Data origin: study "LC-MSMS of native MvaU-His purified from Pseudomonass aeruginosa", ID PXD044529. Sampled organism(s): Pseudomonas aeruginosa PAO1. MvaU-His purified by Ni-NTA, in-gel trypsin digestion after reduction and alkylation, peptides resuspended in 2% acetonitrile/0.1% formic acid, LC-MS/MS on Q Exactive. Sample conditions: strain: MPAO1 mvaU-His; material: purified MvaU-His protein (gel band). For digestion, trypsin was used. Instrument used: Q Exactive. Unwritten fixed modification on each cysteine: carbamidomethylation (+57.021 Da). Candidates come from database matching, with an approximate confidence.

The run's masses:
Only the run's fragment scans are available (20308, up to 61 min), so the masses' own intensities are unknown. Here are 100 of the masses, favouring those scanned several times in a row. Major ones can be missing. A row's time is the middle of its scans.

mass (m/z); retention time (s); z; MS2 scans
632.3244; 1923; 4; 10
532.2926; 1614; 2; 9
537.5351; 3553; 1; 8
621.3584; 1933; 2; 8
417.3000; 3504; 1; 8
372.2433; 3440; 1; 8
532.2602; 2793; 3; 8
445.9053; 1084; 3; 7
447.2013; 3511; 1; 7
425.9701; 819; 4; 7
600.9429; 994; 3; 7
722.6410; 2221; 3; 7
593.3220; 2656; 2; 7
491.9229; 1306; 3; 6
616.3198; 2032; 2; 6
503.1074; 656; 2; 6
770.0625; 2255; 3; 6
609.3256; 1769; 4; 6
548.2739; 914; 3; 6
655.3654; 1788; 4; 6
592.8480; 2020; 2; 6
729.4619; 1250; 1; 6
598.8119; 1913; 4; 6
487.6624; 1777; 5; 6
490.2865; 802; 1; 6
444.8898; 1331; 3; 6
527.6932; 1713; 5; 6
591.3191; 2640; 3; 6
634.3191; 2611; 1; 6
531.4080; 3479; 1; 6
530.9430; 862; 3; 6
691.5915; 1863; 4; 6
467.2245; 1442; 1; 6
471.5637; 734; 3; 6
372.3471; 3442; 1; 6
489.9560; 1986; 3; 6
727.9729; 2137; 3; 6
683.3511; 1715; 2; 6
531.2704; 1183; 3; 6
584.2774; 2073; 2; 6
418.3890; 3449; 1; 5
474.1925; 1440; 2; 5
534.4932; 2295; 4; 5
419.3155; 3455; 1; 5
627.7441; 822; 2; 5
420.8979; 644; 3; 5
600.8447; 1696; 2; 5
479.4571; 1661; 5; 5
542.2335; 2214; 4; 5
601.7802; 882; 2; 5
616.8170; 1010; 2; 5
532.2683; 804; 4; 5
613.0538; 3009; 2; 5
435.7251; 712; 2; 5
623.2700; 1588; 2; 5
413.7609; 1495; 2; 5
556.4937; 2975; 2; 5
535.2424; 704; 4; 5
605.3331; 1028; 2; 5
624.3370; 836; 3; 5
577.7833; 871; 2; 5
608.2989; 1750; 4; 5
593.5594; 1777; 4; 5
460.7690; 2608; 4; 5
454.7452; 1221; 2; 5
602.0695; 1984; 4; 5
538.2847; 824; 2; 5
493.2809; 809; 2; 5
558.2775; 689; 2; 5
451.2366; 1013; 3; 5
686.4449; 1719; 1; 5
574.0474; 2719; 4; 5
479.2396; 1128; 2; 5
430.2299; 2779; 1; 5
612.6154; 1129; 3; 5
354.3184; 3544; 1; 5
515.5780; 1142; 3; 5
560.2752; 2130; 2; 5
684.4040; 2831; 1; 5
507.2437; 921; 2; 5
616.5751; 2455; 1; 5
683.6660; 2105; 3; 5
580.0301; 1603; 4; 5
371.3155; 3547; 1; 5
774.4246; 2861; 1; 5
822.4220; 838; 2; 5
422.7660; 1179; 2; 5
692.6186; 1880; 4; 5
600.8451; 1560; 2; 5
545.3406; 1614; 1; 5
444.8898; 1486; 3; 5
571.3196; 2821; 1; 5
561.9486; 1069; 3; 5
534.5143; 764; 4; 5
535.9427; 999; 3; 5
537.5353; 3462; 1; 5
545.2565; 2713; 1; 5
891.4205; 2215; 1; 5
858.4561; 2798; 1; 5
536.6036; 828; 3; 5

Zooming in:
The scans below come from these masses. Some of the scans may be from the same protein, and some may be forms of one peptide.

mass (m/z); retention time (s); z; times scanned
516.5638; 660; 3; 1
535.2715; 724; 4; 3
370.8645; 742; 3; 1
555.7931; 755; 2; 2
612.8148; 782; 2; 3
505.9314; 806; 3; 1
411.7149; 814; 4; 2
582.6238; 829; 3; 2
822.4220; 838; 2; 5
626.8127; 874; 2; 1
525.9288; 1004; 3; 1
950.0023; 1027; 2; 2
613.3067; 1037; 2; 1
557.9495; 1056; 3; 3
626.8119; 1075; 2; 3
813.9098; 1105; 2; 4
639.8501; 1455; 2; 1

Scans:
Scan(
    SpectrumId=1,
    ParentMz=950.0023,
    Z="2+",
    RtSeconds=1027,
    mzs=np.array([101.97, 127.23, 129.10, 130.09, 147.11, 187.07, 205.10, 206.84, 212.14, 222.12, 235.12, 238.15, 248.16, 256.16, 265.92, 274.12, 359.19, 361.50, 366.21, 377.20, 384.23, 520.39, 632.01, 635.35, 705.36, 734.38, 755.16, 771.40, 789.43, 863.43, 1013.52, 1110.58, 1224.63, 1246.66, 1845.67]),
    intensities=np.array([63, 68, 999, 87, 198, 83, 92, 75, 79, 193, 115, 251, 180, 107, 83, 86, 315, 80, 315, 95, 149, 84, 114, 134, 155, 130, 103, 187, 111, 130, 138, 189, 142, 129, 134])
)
Call: (+27.99)-VKQYKNPHTGEVIETK
P(correct): 75%
Other possibilities: VK(+27.99)QYKNPHTGEVIETK, 10%
Localization is not certain.
From: MvaT (mvaT, Q9HW86)
Marked peaks under the best match:
129.10 → y1-H2O
130.09 → y1-NH3
147.11 → y1
187.07 → int GE
235.12 → int PH
238.15 → b2-H2O
248.16 → y2
256.16 → b2
359.19 → y3-H2O
366.21 → b3-H2O
377.20 → y3
384.23 → b3
705.36 → b12++
771.40 → b6-H2O
789.43 → b6
1013.52 → y9
1110.58 → y10
1224.63 → y11

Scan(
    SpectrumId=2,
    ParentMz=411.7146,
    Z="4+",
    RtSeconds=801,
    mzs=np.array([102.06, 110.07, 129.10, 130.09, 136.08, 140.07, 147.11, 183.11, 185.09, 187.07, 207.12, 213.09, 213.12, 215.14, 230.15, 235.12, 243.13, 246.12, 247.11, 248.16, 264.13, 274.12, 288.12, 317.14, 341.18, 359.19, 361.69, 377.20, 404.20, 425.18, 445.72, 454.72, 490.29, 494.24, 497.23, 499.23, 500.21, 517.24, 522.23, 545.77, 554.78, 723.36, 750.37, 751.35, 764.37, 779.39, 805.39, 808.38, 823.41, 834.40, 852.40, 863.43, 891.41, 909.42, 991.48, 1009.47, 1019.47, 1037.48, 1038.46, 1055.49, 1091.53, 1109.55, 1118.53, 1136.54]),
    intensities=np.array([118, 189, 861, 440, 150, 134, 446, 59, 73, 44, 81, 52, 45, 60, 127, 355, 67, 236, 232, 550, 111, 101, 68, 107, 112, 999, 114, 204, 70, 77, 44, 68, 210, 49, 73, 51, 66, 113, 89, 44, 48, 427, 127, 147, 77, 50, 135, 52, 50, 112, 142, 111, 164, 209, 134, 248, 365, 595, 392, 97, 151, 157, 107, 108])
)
Call: QYKNPHTGEVIETK
P(correct): 90%
From: MvaT (mvaT, Q9HW86)
Marked peaks:
102.06 → immonium E
110.07 → immonium H
129.10 → y1-H2O
130.09 → y1-NH3
136.08 → immonium Y
147.11 → y1
187.07 → int GE
207.12 → int PH-CO
215.14 → int IE-CO
230.15 → y2-H2O
235.12 → int PH
243.13 → int IE
248.16 → y2
264.13 → a2
274.12 → b2-H2O
288.12 → int TGE
359.19 → y3-H2O
377.20 → y3
425.18 → int HTGE
454.72 → b8-H2O++
490.29 → y4
517.24 → b4-NH3
522.23 → int PHTGE
750.37 → b6-H2O
751.35 → b6-NH3
852.40 → b7-NH3
909.42 → b8-NH3
1037.48 → b9-H2O
1038.46 → b9-NH3
1055.49 → b9
1136.54 → b10-H2O

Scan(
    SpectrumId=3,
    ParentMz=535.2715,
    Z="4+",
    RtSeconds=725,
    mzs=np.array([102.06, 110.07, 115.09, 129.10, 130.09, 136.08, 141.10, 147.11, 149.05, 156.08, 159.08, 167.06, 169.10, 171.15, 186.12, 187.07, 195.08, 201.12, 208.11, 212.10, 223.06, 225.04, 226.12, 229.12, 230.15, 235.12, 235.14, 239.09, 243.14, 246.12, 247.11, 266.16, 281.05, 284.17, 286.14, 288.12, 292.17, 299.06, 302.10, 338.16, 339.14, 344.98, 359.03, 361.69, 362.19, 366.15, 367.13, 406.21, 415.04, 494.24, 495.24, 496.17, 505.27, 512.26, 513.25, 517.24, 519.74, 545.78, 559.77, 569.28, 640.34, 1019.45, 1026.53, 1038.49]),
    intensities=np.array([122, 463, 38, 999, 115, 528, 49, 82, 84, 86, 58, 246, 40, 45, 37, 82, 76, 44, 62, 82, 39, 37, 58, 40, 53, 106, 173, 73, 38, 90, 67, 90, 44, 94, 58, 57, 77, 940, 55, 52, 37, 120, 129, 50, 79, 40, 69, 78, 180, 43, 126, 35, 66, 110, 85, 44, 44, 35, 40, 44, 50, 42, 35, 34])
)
Call: QYKN(+0.98)PHTGEVIETKGGNHK
P(correct): 45%
Other possibilities: QYKNPHTGEVIETKGGN(+0.98)HK, 5%; Q(+0.98)YKNPHTGEVIETKGGNHK, 5%; another sequence or form, 45%
From: MvaT (mvaT, Q9HW86), if the peptide is right
Marked peaks under the best match:
102.06 → immonium E
110.07 → immonium H
129.10 → y1-H2O
130.09 → y1-NH3
136.08 → immonium Y
147.11 → y1
243.14 → int KGG
266.16 → y2-H2O
284.17 → y2
286.14 → int GEV
288.12 → int TGE
366.15 → int GGNH
495.24 → y5-NH3
512.26 → y5
517.24 → b4-H2O
519.74 → b9-H2O++
569.28 → b10-H2O++
640.34 → y6

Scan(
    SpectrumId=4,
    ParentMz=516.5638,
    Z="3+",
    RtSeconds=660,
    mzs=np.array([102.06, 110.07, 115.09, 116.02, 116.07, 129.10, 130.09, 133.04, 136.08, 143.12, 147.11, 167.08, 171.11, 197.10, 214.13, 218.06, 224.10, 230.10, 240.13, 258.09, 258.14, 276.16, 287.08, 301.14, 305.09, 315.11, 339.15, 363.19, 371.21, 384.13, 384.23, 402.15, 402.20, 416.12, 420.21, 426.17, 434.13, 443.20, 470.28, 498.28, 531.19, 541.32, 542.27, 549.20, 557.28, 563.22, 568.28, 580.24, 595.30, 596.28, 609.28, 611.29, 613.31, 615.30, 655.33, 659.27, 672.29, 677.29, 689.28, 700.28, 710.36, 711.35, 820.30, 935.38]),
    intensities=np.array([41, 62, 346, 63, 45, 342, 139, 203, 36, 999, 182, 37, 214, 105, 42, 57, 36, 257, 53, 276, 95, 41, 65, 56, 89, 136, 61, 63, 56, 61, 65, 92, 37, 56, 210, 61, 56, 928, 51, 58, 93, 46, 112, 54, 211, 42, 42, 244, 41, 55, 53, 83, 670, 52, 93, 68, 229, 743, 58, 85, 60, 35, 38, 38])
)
Call: AVGRNDPCPCGSEK at M+1
P(correct): 99%
From: Zinc chelation protein SecC (PA1034, Q9I4U0)
Marked peaks:
102.06 → immonium E
129.10 → y1-H2O
130.09 → y1-NH3
133.04 → immonium C(cam)
143.12 → a2
147.11 → y1
171.11 → b2
214.13 → int GR
218.06 → int CG
230.10 → int PC-CO
258.09 → int PC
258.14 → y2-H2O
276.16 → y2
287.08 → int CGS-H2O
305.09 → int CGS
315.11 → int PCG
339.15 → y6++
363.19 → y3
384.23 → b4
402.15 → int PCGS
402.20 → y4-H2O
420.21 → y4
434.13 → int CGSE
443.20 → int GRND
470.28 → a5
498.28 → b5
531.19 → int PCGSE
563.22 → y5-NH3
580.24 → y5
595.30 → b6-H2O
596.28 → b6-NH3
613.31 → b6
659.27 → y6-H2O
677.29 → y6
710.36 → b7
820.30 → y7-NH3

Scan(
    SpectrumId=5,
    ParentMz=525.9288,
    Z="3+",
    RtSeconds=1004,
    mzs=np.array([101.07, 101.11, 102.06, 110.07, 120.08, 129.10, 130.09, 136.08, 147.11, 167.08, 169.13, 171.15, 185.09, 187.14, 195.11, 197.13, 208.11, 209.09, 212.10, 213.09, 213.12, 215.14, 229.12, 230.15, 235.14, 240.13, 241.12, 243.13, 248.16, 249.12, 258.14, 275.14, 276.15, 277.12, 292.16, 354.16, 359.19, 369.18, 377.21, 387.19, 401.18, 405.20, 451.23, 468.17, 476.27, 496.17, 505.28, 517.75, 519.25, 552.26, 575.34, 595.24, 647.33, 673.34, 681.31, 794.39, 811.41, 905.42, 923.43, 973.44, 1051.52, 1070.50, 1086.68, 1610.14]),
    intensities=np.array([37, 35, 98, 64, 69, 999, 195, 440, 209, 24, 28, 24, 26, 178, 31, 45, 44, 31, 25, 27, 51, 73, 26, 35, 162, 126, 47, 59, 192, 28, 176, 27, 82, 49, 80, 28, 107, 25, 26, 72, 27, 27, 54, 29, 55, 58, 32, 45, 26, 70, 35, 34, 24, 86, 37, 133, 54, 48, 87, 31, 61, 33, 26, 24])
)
Call: no peptide assigned

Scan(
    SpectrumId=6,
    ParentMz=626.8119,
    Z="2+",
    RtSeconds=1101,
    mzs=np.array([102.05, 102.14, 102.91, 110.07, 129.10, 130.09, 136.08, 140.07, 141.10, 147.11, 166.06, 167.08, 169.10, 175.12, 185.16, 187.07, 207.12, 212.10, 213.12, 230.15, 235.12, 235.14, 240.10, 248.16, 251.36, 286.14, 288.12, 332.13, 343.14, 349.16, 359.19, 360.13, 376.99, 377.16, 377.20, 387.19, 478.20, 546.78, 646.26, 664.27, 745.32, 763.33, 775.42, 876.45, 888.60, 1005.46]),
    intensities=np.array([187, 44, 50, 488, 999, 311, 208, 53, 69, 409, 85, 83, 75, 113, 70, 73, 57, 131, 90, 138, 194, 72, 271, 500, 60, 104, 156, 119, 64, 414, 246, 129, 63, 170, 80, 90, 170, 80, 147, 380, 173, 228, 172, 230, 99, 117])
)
Compared with scan 2, the neutral mass is about 391.22 Da lighter. Recurring here: scan 2's y1, y2 and y3. Shifted by that mass: scan 2's b9 to 664.27 (b6 here).
Call: (+27.99)-NPHTGEVIETK
P(correct): 90%
From: MvaT (mvaT, Q9HW86)
Marked peaks:
110.07 → immonium H
129.10 → y1-H2O
130.09 → y1-NH3
147.11 → y1
187.07 → int GE
207.12 → int PH-CO
212.10 → a2
230.15 → y2-H2O
235.12 → int PH
240.10 → b2
248.16 → y2
286.14 → int GEV
288.12 → int TGE
349.16 → a3
359.19 → y3-H2O
360.13 → b3-NH3
377.16 → b3
377.20 → y3
387.19 → int TGEV
478.20 → b4
546.78 → y10-H2O++
646.26 → b6-H2O
664.27 → b6
745.32 → b7-H2O
763.33 → b7
775.42 → y7
1005.46 → b9

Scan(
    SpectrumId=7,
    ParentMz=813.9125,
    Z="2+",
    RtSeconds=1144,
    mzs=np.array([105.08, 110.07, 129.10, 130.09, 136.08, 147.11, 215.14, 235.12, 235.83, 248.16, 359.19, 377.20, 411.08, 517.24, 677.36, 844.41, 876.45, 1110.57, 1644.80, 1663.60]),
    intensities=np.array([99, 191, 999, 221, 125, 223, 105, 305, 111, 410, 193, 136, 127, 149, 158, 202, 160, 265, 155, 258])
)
Compared with scan 2, the neutral mass is about 17.02 Da lighter. Shared peaks include scan 2's y1, y2 and y3.
Call: (-17.03)-QYKNPHTGEVIETK
P(correct): 90%
From: MvaT (mvaT, Q9HW86)
Marked peaks:
110.07 → immonium H
129.10 → y1-H2O
130.09 → y1-NH3
136.08 → immonium Y
147.11 → y1
235.12 → int PH
248.16 → y2
359.19 → y3-H2O
377.20 → y3
517.24 → b4
876.45 → y8
1110.57 → y10

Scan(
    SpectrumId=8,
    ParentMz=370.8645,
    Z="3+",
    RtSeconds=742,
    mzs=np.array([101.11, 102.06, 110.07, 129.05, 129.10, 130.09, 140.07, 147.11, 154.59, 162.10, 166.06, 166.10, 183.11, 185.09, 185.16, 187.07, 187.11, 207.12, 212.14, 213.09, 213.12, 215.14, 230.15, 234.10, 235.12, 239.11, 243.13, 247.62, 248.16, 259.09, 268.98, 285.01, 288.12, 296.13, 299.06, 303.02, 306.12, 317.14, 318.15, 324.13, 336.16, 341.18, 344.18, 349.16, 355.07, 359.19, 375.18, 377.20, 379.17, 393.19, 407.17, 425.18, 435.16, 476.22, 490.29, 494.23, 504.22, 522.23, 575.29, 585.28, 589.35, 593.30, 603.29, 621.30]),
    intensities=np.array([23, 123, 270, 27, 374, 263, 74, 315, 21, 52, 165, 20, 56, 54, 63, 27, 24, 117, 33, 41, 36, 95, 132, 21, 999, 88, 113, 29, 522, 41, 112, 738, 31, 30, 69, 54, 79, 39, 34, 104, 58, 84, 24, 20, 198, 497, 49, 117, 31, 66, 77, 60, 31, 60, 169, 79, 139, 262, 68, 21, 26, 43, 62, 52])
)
Against scan 2, the neutral mass is about 533.26 Da lighter. The peaks in common include scan 2's y1, y2, y3 and y4. Shifted by that mass: scan 2's b9 to 522.23 (b5 here).
Call: PHTGEVIETK
P(correct): 99%
From: MvaT (mvaT, Q9HW86)
Marked peaks:
101.11 → immonium K
102.06 → immonium E
110.07 → immonium H
129.10 → y1-H2O
130.09 → y1-NH3
147.11 → y1
187.07 → int GE
207.12 → a2
215.14 → int IE-CO
230.15 → y2-H2O
235.12 → b2
239.11 → int HT
243.13 → int IE
248.16 → y2
288.12 → int TGE
296.13 → int HTG
318.15 → b3-H2O
336.16 → b3
344.18 → int IET
359.19 → y3-H2O
375.18 → b4-H2O
377.20 → y3
393.19 → b4
425.18 → int HTGE
490.29 → y4
494.23 → a5
504.22 → b5-H2O
522.23 → b5
589.35 → y5
593.30 → a6
603.29 → b6-H2O
621.30 → b6

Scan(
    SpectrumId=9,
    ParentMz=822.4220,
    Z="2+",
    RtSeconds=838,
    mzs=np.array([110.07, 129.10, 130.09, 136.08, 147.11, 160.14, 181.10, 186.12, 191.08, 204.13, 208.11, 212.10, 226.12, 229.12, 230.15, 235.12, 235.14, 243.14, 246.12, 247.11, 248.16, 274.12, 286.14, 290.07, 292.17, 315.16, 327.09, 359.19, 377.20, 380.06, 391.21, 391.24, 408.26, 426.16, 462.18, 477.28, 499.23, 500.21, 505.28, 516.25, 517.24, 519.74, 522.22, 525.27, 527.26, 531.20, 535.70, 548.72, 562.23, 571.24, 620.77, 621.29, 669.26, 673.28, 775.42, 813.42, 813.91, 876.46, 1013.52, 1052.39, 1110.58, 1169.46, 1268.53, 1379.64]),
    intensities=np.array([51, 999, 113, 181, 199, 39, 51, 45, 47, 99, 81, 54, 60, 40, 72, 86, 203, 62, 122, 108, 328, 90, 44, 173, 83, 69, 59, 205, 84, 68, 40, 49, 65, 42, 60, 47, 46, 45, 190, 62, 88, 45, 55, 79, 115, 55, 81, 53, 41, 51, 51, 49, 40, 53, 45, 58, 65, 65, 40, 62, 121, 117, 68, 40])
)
The same neutral mass as scan 2, in a different charge state. Recurring here: that scan's y1, y2 and y3.
Call: QYKNPHTGEVIETK
P(correct): 99%
From: MvaT (mvaT, Q9HW86)
Marked peaks:
110.07 → immonium H
129.10 → y1-H2O
130.09 → y1-NH3
136.08 → immonium Y
147.11 → y1
230.15 → y2-H2O
248.16 → y2
274.12 → b2-H2O
286.14 → int GEV
359.19 → y3-H2O
377.20 → y3
516.25 → b4-H2O
517.24 → b4-NH3
519.74 → b9-NH3++
775.42 → y7
813.42 → parent-H2O++
813.91 → parent-NH3++
876.46 → y8
1013.52 → y9
1110.58 → y10

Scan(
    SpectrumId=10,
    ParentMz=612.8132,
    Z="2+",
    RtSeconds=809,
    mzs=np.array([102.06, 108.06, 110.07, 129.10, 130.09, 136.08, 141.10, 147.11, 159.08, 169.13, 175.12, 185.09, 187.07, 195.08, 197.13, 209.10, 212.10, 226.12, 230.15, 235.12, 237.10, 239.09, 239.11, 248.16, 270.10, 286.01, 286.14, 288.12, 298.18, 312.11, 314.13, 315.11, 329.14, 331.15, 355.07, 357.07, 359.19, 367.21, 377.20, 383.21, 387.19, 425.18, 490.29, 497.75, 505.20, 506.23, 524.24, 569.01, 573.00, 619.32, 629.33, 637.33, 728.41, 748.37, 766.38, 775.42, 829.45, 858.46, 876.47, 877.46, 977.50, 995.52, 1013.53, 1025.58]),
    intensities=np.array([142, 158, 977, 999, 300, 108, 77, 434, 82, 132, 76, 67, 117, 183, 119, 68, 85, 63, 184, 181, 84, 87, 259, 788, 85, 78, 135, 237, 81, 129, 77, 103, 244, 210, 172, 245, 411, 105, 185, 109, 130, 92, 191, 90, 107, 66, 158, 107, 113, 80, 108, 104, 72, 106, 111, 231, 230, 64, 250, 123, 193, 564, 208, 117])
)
Compared with scan 6, the neutral mass is about 28.00 Da lighter. Recurring here: that scan's y1, y2, y3 and y7. Shifted by that mass: that scan's b2 to 212.10.
Call: NPHTGEVIETK
P(correct): 99%
From: MvaT (mvaT, Q9HW86)
Marked peaks:
102.06 → immonium E
110.07 → immonium H
129.10 → y1-H2O
130.09 → y1-NH3
147.11 → y1
159.08 → int TG
187.07 → int GE
195.08 → b2-NH3
212.10 → b2
230.15 → y2-H2O
235.12 → int PH
239.11 → int HT
248.16 → y2
286.14 → int GEV
288.12 → int TGE
331.15 → b3-H2O
359.19 → y3-H2O
377.20 → y3
387.19 → int TGEV
425.18 → int HTGE
490.29 → y4
775.42 → y7
858.46 → y8-H2O
876.47 → y8
995.52 → y9-H2O
1013.53 → y9

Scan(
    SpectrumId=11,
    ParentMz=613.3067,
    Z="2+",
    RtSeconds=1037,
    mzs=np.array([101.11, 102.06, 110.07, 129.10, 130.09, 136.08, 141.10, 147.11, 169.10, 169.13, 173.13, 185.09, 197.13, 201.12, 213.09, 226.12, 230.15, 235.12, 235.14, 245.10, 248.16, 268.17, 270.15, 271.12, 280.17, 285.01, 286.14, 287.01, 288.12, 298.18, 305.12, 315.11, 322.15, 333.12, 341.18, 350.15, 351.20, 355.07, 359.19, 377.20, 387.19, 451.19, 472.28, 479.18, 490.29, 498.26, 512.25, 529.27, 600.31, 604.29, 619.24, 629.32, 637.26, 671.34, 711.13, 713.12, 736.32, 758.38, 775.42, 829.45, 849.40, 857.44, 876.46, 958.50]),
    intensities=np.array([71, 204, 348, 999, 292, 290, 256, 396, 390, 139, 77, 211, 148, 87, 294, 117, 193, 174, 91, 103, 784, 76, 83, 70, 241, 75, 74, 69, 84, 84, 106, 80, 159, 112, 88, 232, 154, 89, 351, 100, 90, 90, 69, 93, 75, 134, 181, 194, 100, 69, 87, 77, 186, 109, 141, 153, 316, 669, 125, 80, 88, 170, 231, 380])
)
Compared with scan 10, the neutral mass is about 0.99 Da heavier. The peaks in common include scan 10's y1, y2, y3, y4, y7 and y8. Shifted by that mass: scan 10's b2 to 213.09.
Call: N(+0.98)PHTGEVIETK
P(correct): 98%
From: MvaT (mvaT, Q9HW86)
Marked peaks:
101.11 → immonium K
102.06 → immonium E
110.07 → immonium H
129.10 → y1-H2O
130.09 → y1-NH3
147.11 → y1
185.09 → a2
213.09 → b2
230.15 → y2-H2O
235.12 → int PH
248.16 → y2
288.12 → int TGE
322.15 → a3
333.12 → b3-NH3
350.15 → b3
359.19 → y3-H2O
377.20 → y3
387.19 → int TGEV
451.19 → b4
472.28 → y4-H2O
490.29 → y4
498.26 → y9-H2O++
604.29 → parent-H2O++
619.24 → b6-H2O
637.26 → b6
736.32 → b7
775.42 → y7
849.40 → b8
876.46 → y8

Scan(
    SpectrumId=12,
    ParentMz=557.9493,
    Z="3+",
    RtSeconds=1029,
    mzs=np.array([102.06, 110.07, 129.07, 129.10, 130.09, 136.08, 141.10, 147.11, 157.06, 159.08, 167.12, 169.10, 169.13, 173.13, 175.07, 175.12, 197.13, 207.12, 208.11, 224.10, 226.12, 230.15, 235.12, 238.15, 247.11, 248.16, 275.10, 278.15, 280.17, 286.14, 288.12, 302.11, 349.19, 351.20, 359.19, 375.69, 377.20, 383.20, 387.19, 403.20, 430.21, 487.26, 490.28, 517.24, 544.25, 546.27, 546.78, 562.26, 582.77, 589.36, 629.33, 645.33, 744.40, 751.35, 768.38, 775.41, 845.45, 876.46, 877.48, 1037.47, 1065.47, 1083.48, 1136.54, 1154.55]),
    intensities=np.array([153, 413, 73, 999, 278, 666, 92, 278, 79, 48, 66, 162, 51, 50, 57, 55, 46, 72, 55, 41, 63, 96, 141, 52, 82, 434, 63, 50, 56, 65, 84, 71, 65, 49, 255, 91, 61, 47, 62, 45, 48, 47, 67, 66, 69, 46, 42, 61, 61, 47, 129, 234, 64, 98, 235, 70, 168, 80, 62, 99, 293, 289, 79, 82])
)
Relative to scan 9, the neutral mass is about 28.00 Da heavier. The peaks in common include scan 9's y1, y2, y3, y7 and y8.
Call: (+27.99)-QYKNPHTGEVIETK
P(correct): 75%
Other possibilities: QYK(+27.99)NPHTGEVIETK, 5%; another sequence or form, 20%
Localization is not certain.
From: MvaT (mvaT, Q9HW86), if the peptide is right
Marked peaks under the best match:
102.06 → immonium E
110.07 → immonium H
129.07 → a1
129.10 → y1-H2O
130.09 → y1-NH3
136.08 → immonium Y
147.11 → y1
157.06 → b1
159.08 → int TG
207.12 → int PH-CO
230.15 → y2-H2O
235.12 → int PH
248.16 → y2
286.14 → int GEV
288.12 → int TGE
302.11 → b2-H2O
359.19 → y3-H2O
377.20 → y3
387.19 → int TGEV
430.21 → b3-H2O
490.28 → y4
544.25 → b4-H2O
546.78 → y10-H2O++
562.26 → b4
582.77 → b10-H2O++
589.36 → y5
775.41 → y7
876.46 → y8
1065.47 → b9-H2O
1083.48 → b9

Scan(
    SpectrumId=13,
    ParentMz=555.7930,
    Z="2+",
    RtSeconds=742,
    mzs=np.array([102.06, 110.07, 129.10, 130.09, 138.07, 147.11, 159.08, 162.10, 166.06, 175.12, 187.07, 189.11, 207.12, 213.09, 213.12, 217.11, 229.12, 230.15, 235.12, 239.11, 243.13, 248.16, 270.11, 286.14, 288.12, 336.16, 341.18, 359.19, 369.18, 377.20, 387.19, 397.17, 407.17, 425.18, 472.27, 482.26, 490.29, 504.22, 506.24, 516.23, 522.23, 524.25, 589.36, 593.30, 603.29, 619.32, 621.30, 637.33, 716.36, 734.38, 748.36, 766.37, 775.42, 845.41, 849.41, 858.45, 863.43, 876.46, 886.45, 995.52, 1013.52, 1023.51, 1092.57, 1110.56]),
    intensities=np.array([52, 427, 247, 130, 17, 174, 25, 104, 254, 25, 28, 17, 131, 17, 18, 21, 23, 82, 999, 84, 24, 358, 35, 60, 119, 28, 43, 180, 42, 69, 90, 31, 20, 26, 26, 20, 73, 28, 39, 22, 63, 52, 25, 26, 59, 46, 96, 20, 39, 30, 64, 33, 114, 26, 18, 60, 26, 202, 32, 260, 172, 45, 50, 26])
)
Same neutral mass as scan 8, at another charge and at about the same time. Recurring here: scan 8's b3, b5, b6, y1, y2, y3, y4 and y5.
Call: PHTGEVIETK
P(correct): 99%
From: MvaT (mvaT, Q9HW86)
Marked peaks:
102.06 → immonium E
110.07 → immonium H
129.10 → y1-H2O
130.09 → y1-NH3
147.11 → y1
159.08 → int TG
187.07 → int GE
207.12 → a2
217.11 → b2-H2O
229.12 → int EV
230.15 → y2-H2O
235.12 → b2
239.11 → int HT
243.13 → int IE
248.16 → y2
270.11 → int TGE-H2O
286.14 → int GEV
288.12 → int TGE
336.16 → b3
359.19 → y3-H2O
377.20 → y3
387.19 → int TGEV
425.18 → int HTGE
472.27 → y4-H2O
490.29 → y4
504.22 → b5-H2O
522.23 → b5
589.36 → y5
593.30 → a6
603.29 → b6-H2O
621.30 → b6
716.36 → b7-H2O
734.38 → b7
775.42 → y7
845.41 → b8-H2O
858.45 → y8-H2O
863.43 → b8
876.46 → y8
995.52 → y9-H2O
1013.52 → y9

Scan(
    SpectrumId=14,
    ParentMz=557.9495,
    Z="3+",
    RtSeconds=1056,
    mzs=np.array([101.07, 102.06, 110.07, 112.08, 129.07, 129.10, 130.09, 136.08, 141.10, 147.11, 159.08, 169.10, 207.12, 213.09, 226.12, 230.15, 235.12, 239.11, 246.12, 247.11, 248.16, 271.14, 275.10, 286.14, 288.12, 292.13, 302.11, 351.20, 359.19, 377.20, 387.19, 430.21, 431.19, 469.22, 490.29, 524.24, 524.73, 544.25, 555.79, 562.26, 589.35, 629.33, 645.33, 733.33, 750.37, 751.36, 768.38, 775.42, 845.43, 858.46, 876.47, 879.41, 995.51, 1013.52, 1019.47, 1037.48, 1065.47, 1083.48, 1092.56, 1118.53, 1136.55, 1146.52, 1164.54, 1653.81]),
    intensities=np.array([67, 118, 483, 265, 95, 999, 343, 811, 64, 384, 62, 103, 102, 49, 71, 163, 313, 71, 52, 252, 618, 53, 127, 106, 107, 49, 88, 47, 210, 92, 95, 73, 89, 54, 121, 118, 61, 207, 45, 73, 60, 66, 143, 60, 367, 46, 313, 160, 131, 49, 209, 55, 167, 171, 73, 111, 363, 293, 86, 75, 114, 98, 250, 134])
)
Relative to scan 9, the neutral mass is about 28.00 Da heavier. Shared peaks include scan 9's y1, y2, y3, y7, y8 and y9.
Call: QYK(+27.99)NPHTGEVIETK
P(correct): 85%
Other possibilities: another sequence or form, 15%
From: MvaT (mvaT, Q9HW86)
Marked peaks:
101.07 → a1
102.06 → immonium E
110.07 → immonium H
129.10 → y1-H2O
130.09 → y1-NH3
136.08 → immonium Y
147.11 → y1
159.08 → int TG
207.12 → int PH-CO
230.15 → y2-H2O
235.12 → int PH
239.11 → int HT
248.16 → y2
271.14 → int K(+27.99)N
275.10 → b2-NH3
286.14 → int GEV
288.12 → int TGE
292.13 → b2
359.19 → y3-H2O
377.20 → y3
387.19 → int TGEV
430.21 → b3-H2O
431.19 → b3-NH3
469.22 → b8-NH3++
490.29 → y4
544.25 → b4-H2O
555.79 → y10++
562.26 → b4
589.35 → y5
775.42 → y7
858.46 → y8-H2O
876.47 → y8
879.41 → b7-H2O
995.51 → y9-H2O
1013.52 → y9
1065.47 → b9-H2O
1083.48 → b9
1092.56 → y10-H2O
1164.54 → b10-H2O

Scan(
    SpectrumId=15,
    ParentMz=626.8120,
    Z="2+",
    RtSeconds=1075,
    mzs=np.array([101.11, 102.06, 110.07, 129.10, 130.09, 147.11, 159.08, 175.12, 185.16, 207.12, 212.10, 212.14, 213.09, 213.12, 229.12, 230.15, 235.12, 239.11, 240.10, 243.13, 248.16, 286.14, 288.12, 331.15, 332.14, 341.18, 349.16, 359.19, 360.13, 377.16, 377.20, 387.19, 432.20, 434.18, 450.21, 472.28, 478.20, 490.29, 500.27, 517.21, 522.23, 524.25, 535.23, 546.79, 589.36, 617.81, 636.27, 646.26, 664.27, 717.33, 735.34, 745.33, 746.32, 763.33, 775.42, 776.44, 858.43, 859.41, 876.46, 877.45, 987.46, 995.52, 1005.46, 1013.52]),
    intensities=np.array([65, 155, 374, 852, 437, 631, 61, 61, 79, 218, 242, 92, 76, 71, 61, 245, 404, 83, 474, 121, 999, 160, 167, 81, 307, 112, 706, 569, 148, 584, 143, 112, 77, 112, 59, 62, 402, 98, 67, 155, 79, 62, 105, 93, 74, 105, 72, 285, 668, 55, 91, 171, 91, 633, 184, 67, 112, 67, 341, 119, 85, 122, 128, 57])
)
Same precursor as scan 6 and at about the same time. Shared peaks include that scan's b4, b6, b7, b9, y1, y2, y3 and y7.
Call: (+27.99)-NPHTGEVIETK
P(correct): 90%
From: MvaT (mvaT, Q9HW86)
Marked peaks:
101.11 → immonium K
102.06 → immonium E
110.07 → immonium H
129.10 → y1-H2O
130.09 → y1-NH3
147.11 → y1
159.08 → int TG
207.12 → int PH-CO
212.10 → a2
229.12 → int EV
230.15 → y2-H2O
235.12 → int PH
239.11 → int HT
240.10 → b2
243.13 → int IE
248.16 → y2
286.14 → int GEV
288.12 → int TGE
349.16 → a3
359.19 → y3-H2O
360.13 → b3-NH3
377.16 → b3
377.20 → y3
387.19 → int TGEV
450.21 → a4
472.28 → y4-H2O
478.20 → b4
490.29 → y4
517.21 → b5-H2O
522.23 → int PHTGE
535.23 → b5
546.79 → y10-H2O++
589.36 → y5
617.81 → parent-H2O++
636.27 → a6
646.26 → b6-H2O
664.27 → b6
735.34 → a7
745.33 → b7-H2O
763.33 → b7
775.42 → y7
876.46 → y8
987.46 → b9-H2O
995.52 → y9-H2O
1005.46 → b9
1013.52 → y9

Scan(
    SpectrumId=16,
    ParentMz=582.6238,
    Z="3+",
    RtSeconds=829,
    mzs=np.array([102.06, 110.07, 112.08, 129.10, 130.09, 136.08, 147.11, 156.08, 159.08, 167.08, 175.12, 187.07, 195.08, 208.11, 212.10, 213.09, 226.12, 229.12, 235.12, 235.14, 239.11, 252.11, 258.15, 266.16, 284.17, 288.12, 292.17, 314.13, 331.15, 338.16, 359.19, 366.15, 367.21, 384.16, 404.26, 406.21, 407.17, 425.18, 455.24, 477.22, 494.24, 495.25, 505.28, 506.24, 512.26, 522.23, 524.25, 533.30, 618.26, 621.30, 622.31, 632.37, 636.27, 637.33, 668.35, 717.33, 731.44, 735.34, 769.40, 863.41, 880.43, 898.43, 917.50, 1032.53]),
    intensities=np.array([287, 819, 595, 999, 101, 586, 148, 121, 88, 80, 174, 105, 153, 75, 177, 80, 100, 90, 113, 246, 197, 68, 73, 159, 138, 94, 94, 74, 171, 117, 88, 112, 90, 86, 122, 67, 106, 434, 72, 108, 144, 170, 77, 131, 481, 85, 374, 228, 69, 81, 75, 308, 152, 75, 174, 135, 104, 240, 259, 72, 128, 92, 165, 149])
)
Relative to scan 10, this peptide measures about 521.24 Da heavier. Recurring here: scan 10's b2 and y1. Shifted by that mass: scan 10's y2 to 769.40 (y7 here), y3 to 898.43 (y8 here).
Call: NPHTGEVIETK(+27.99)GGNHK
P(correct): 85%
Other possibilities: another sequence or form, 15%
From: MvaT (mvaT, Q9HW86)
Marked peaks:
102.06 → immonium E
110.07 → immonium H
129.10 → y1-H2O
130.09 → y1-NH3
147.11 → y1
195.08 → b2-NH3
212.10 → b2
266.16 → y2-H2O
284.17 → y2
288.12 → int TGE
331.15 → b3-H2O
366.15 → int GGNH
425.18 → int HTGE
455.24 → y4
512.26 → y5
522.23 → int PHTGE
618.26 → b6-H2O
621.30 → int PHTGEV
636.27 → b6
668.35 → y6
717.33 → b7-H2O
735.34 → b7
769.40 → y7
880.43 → y8-H2O
898.43 → y8

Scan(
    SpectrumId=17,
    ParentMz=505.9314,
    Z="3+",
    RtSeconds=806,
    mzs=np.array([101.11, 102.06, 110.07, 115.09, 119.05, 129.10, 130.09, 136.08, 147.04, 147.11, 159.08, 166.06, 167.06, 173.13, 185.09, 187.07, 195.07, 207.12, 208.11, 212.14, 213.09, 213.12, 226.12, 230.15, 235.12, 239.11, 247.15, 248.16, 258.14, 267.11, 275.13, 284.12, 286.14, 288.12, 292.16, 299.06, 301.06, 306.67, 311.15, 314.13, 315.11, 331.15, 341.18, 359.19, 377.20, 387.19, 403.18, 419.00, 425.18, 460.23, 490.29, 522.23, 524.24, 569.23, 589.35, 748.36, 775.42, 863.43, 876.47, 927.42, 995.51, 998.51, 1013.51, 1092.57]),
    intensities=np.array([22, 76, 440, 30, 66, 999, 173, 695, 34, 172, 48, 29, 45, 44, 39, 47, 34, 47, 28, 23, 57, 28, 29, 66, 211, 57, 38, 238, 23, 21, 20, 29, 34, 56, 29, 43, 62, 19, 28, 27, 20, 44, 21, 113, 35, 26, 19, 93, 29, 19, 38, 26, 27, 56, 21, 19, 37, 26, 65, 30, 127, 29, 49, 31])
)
Compared with scan 2, this peptide measures about 128.06 Da lighter. Recurring here: scan 2's y1, y2, y3 and y4. Shifted by that mass: that scan's b9 to 927.42 (b8 here).
Call: YKNPHTGEVIETK
P(correct): 99%
From: MvaT (mvaT, Q9HW86)
Marked peaks:
101.11 → immonium K
102.06 → immonium E
110.07 → immonium H
129.10 → y1-H2O
130.09 → y1-NH3
136.08 → immonium Y
147.11 → y1
159.08 → int TG
187.07 → int GE
207.12 → int PH-CO
230.15 → y2-H2O
235.12 → int PH
239.11 → int HT
248.16 → y2
286.14 → int GEV
288.12 → int TGE
292.16 → b2
359.19 → y3-H2O
377.20 → y3
387.19 → int TGEV
425.18 → int HTGE
490.29 → y4
522.23 → int PHTGE
589.35 → y5
775.42 → y7
876.47 → y8
927.42 → b8
995.51 → y9-H2O
1013.51 → y9
1092.57 → y10-H2O

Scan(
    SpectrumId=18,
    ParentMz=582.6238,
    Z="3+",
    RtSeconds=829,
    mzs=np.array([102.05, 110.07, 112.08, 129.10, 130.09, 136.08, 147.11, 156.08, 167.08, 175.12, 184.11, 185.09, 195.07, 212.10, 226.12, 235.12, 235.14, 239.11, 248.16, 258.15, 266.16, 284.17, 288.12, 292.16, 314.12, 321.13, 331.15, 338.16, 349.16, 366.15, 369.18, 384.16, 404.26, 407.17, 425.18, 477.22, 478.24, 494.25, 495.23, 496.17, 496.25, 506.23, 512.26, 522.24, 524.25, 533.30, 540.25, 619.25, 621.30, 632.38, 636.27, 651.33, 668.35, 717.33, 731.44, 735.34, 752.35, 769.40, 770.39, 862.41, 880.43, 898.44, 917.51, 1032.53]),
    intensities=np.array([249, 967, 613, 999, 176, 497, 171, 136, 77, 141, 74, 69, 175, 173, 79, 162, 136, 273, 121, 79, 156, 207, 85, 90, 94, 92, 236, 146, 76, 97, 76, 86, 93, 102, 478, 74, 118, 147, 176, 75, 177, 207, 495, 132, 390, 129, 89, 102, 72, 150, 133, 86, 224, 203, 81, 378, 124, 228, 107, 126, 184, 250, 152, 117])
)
The same precursor as scan 16 and at about the same time. The peaks in common include scan 16's b6, b7, y1, y2, y5, y6, y7 and y8.
Call: NPHTGEVIETK(+27.99)GGNHK
P(correct): 85%
Other possibilities: another sequence or form, 15%
From: MvaT (mvaT, Q9HW86)
Marked peaks:
102.05 → immonium E
110.07 → immonium H
129.10 → y1-H2O
130.09 → y1-NH3
147.11 → y1
184.11 → a2
195.07 → b2-NH3
212.10 → b2
266.16 → y2-H2O
284.17 → y2
288.12 → int TGE
331.15 → b3-H2O
349.16 → b3
366.15 → int GGNH
425.18 → int HTGE
495.23 → y5-NH3
512.26 → y5
619.25 → b6-NH3
621.30 → int PHTGEV
636.27 → b6
651.33 → y6-NH3
668.35 → y6
717.33 → b7-H2O
735.34 → b7
769.40 → y7
880.43 → y8-H2O
898.44 → y8

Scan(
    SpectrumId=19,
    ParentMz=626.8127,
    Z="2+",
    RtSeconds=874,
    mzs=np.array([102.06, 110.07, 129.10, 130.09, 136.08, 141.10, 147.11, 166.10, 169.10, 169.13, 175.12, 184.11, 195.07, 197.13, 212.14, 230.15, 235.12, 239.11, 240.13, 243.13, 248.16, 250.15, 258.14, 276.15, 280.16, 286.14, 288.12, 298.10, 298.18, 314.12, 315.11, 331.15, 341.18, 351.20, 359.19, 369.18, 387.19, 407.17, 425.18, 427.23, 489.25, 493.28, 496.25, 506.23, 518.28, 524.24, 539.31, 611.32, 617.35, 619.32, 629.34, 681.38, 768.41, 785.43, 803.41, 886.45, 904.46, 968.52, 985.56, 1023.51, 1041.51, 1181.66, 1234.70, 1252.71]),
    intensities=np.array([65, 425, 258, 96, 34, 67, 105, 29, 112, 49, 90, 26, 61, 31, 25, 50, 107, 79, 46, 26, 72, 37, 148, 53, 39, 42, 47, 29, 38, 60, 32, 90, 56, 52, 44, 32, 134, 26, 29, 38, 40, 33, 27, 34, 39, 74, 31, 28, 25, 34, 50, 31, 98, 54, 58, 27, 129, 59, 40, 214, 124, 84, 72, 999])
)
Relative to scan 10, this peptide measures about 28.00 Da heavier. Recurring here: scan 10's y1. Shifted by that mass: that scan's y2 to 276.15, y4 to 518.28, y7 to 803.41, y8 to 904.46, y9 to 1041.51.
Call: NPHTGEVIET(+27.99)K
P(correct): 85%
Other possibilities: another sequence or form, 15%
From: MvaT (mvaT, Q9HW86)
Marked peaks:
102.06 → immonium E
110.07 → immonium H
129.10 → y1-H2O
130.09 → y1-NH3
147.11 → y1
184.11 → a2
195.07 → b2-NH3
258.14 → y2-H2O
276.15 → y2
286.14 → int GEV
288.12 → int TGE
331.15 → b3-H2O
387.19 → y3-H2O
425.18 → int HTGE
518.28 → y4
617.35 → y5
803.41 → y7
886.45 → y8-H2O
904.46 → y8
1023.51 → y9-H2O
1041.51 → y9

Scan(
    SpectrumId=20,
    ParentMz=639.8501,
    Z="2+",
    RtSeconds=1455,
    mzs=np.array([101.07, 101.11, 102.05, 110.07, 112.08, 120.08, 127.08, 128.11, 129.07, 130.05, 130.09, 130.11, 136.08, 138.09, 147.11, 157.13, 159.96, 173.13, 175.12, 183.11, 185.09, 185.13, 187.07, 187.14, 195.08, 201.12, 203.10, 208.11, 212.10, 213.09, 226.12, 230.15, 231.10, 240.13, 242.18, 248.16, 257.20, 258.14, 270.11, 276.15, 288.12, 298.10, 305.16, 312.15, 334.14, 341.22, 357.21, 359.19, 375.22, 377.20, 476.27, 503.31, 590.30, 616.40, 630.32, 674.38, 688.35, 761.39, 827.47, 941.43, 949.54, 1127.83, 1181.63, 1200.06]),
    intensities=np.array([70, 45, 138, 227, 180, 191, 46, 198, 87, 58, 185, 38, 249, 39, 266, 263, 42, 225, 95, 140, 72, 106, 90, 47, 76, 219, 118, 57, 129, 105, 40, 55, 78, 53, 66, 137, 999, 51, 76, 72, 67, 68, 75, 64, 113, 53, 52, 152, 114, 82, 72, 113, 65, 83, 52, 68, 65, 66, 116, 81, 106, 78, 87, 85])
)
Call: VTEGEFLKVEK
P(correct): 99%
From: Large ribosomal subunit protein bL21 (rplU, Q9HVL6)
Marked peaks:
101.11 → immonium K
102.05 → immonium E
120.08 → immonium F
130.09 → y1-NH3
147.11 → y1
173.13 → a2
183.11 → b2-H2O
201.12 → b2
258.14 → y2-H2O
270.11 → int TEG-H2O
276.15 → y2
288.12 → int TEG
312.15 → b3-H2O
334.14 → int GEF
357.21 → y3-H2O
375.22 → y3
503.31 → y4
616.40 → y5
949.54 → y8

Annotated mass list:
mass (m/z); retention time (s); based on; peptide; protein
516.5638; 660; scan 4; AVGRNDPCPCGSEK at M+1; Zinc chelation protein SecC (Q9I4U0)
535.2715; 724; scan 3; QYKN(+0.98)PHTGEVIETKGGNHK (only a guess); mvaT, if the peptide is right
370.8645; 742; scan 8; PHTGEVIETK; mvaT
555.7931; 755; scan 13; PHTGEVIETK; mvaT
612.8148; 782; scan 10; NPHTGEVIETK; mvaT
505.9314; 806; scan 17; YKNPHTGEVIETK; mvaT
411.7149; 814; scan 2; QYKNPHTGEVIETK; mvaT
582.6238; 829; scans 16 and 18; NPHTGEVIETK(+27.99)GGNHK; mvaT
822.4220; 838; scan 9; QYKNPHTGEVIETK; mvaT
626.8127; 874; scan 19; NPHTGEVIET(+27.99)K; mvaT
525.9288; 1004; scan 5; not assigned; -
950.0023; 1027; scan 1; (+27.99)-VKQYKNPHTGEVIETK (site uncertain); mvaT
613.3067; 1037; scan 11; N(+0.98)PHTGEVIETK; mvaT
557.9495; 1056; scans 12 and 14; QYK(+27.99)NPHTGEVIETK; mvaT
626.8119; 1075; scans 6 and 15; (+27.99)-NPHTGEVIETK; mvaT
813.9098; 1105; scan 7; (-17.03)-QYKNPHTGEVIETK; mvaT
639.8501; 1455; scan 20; VTEGEFLKVEK; rplU

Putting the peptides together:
- Scans 1, 2, 6, 7, 8, 9, 10, 11, 13, 14, 15, 16, 17, 18 and 19: 6 peptides of MvaT (mvaT, Q9HW86). These scans cover residues 82-102 of its 124 residues. Scans 3 and 12 may belong here too.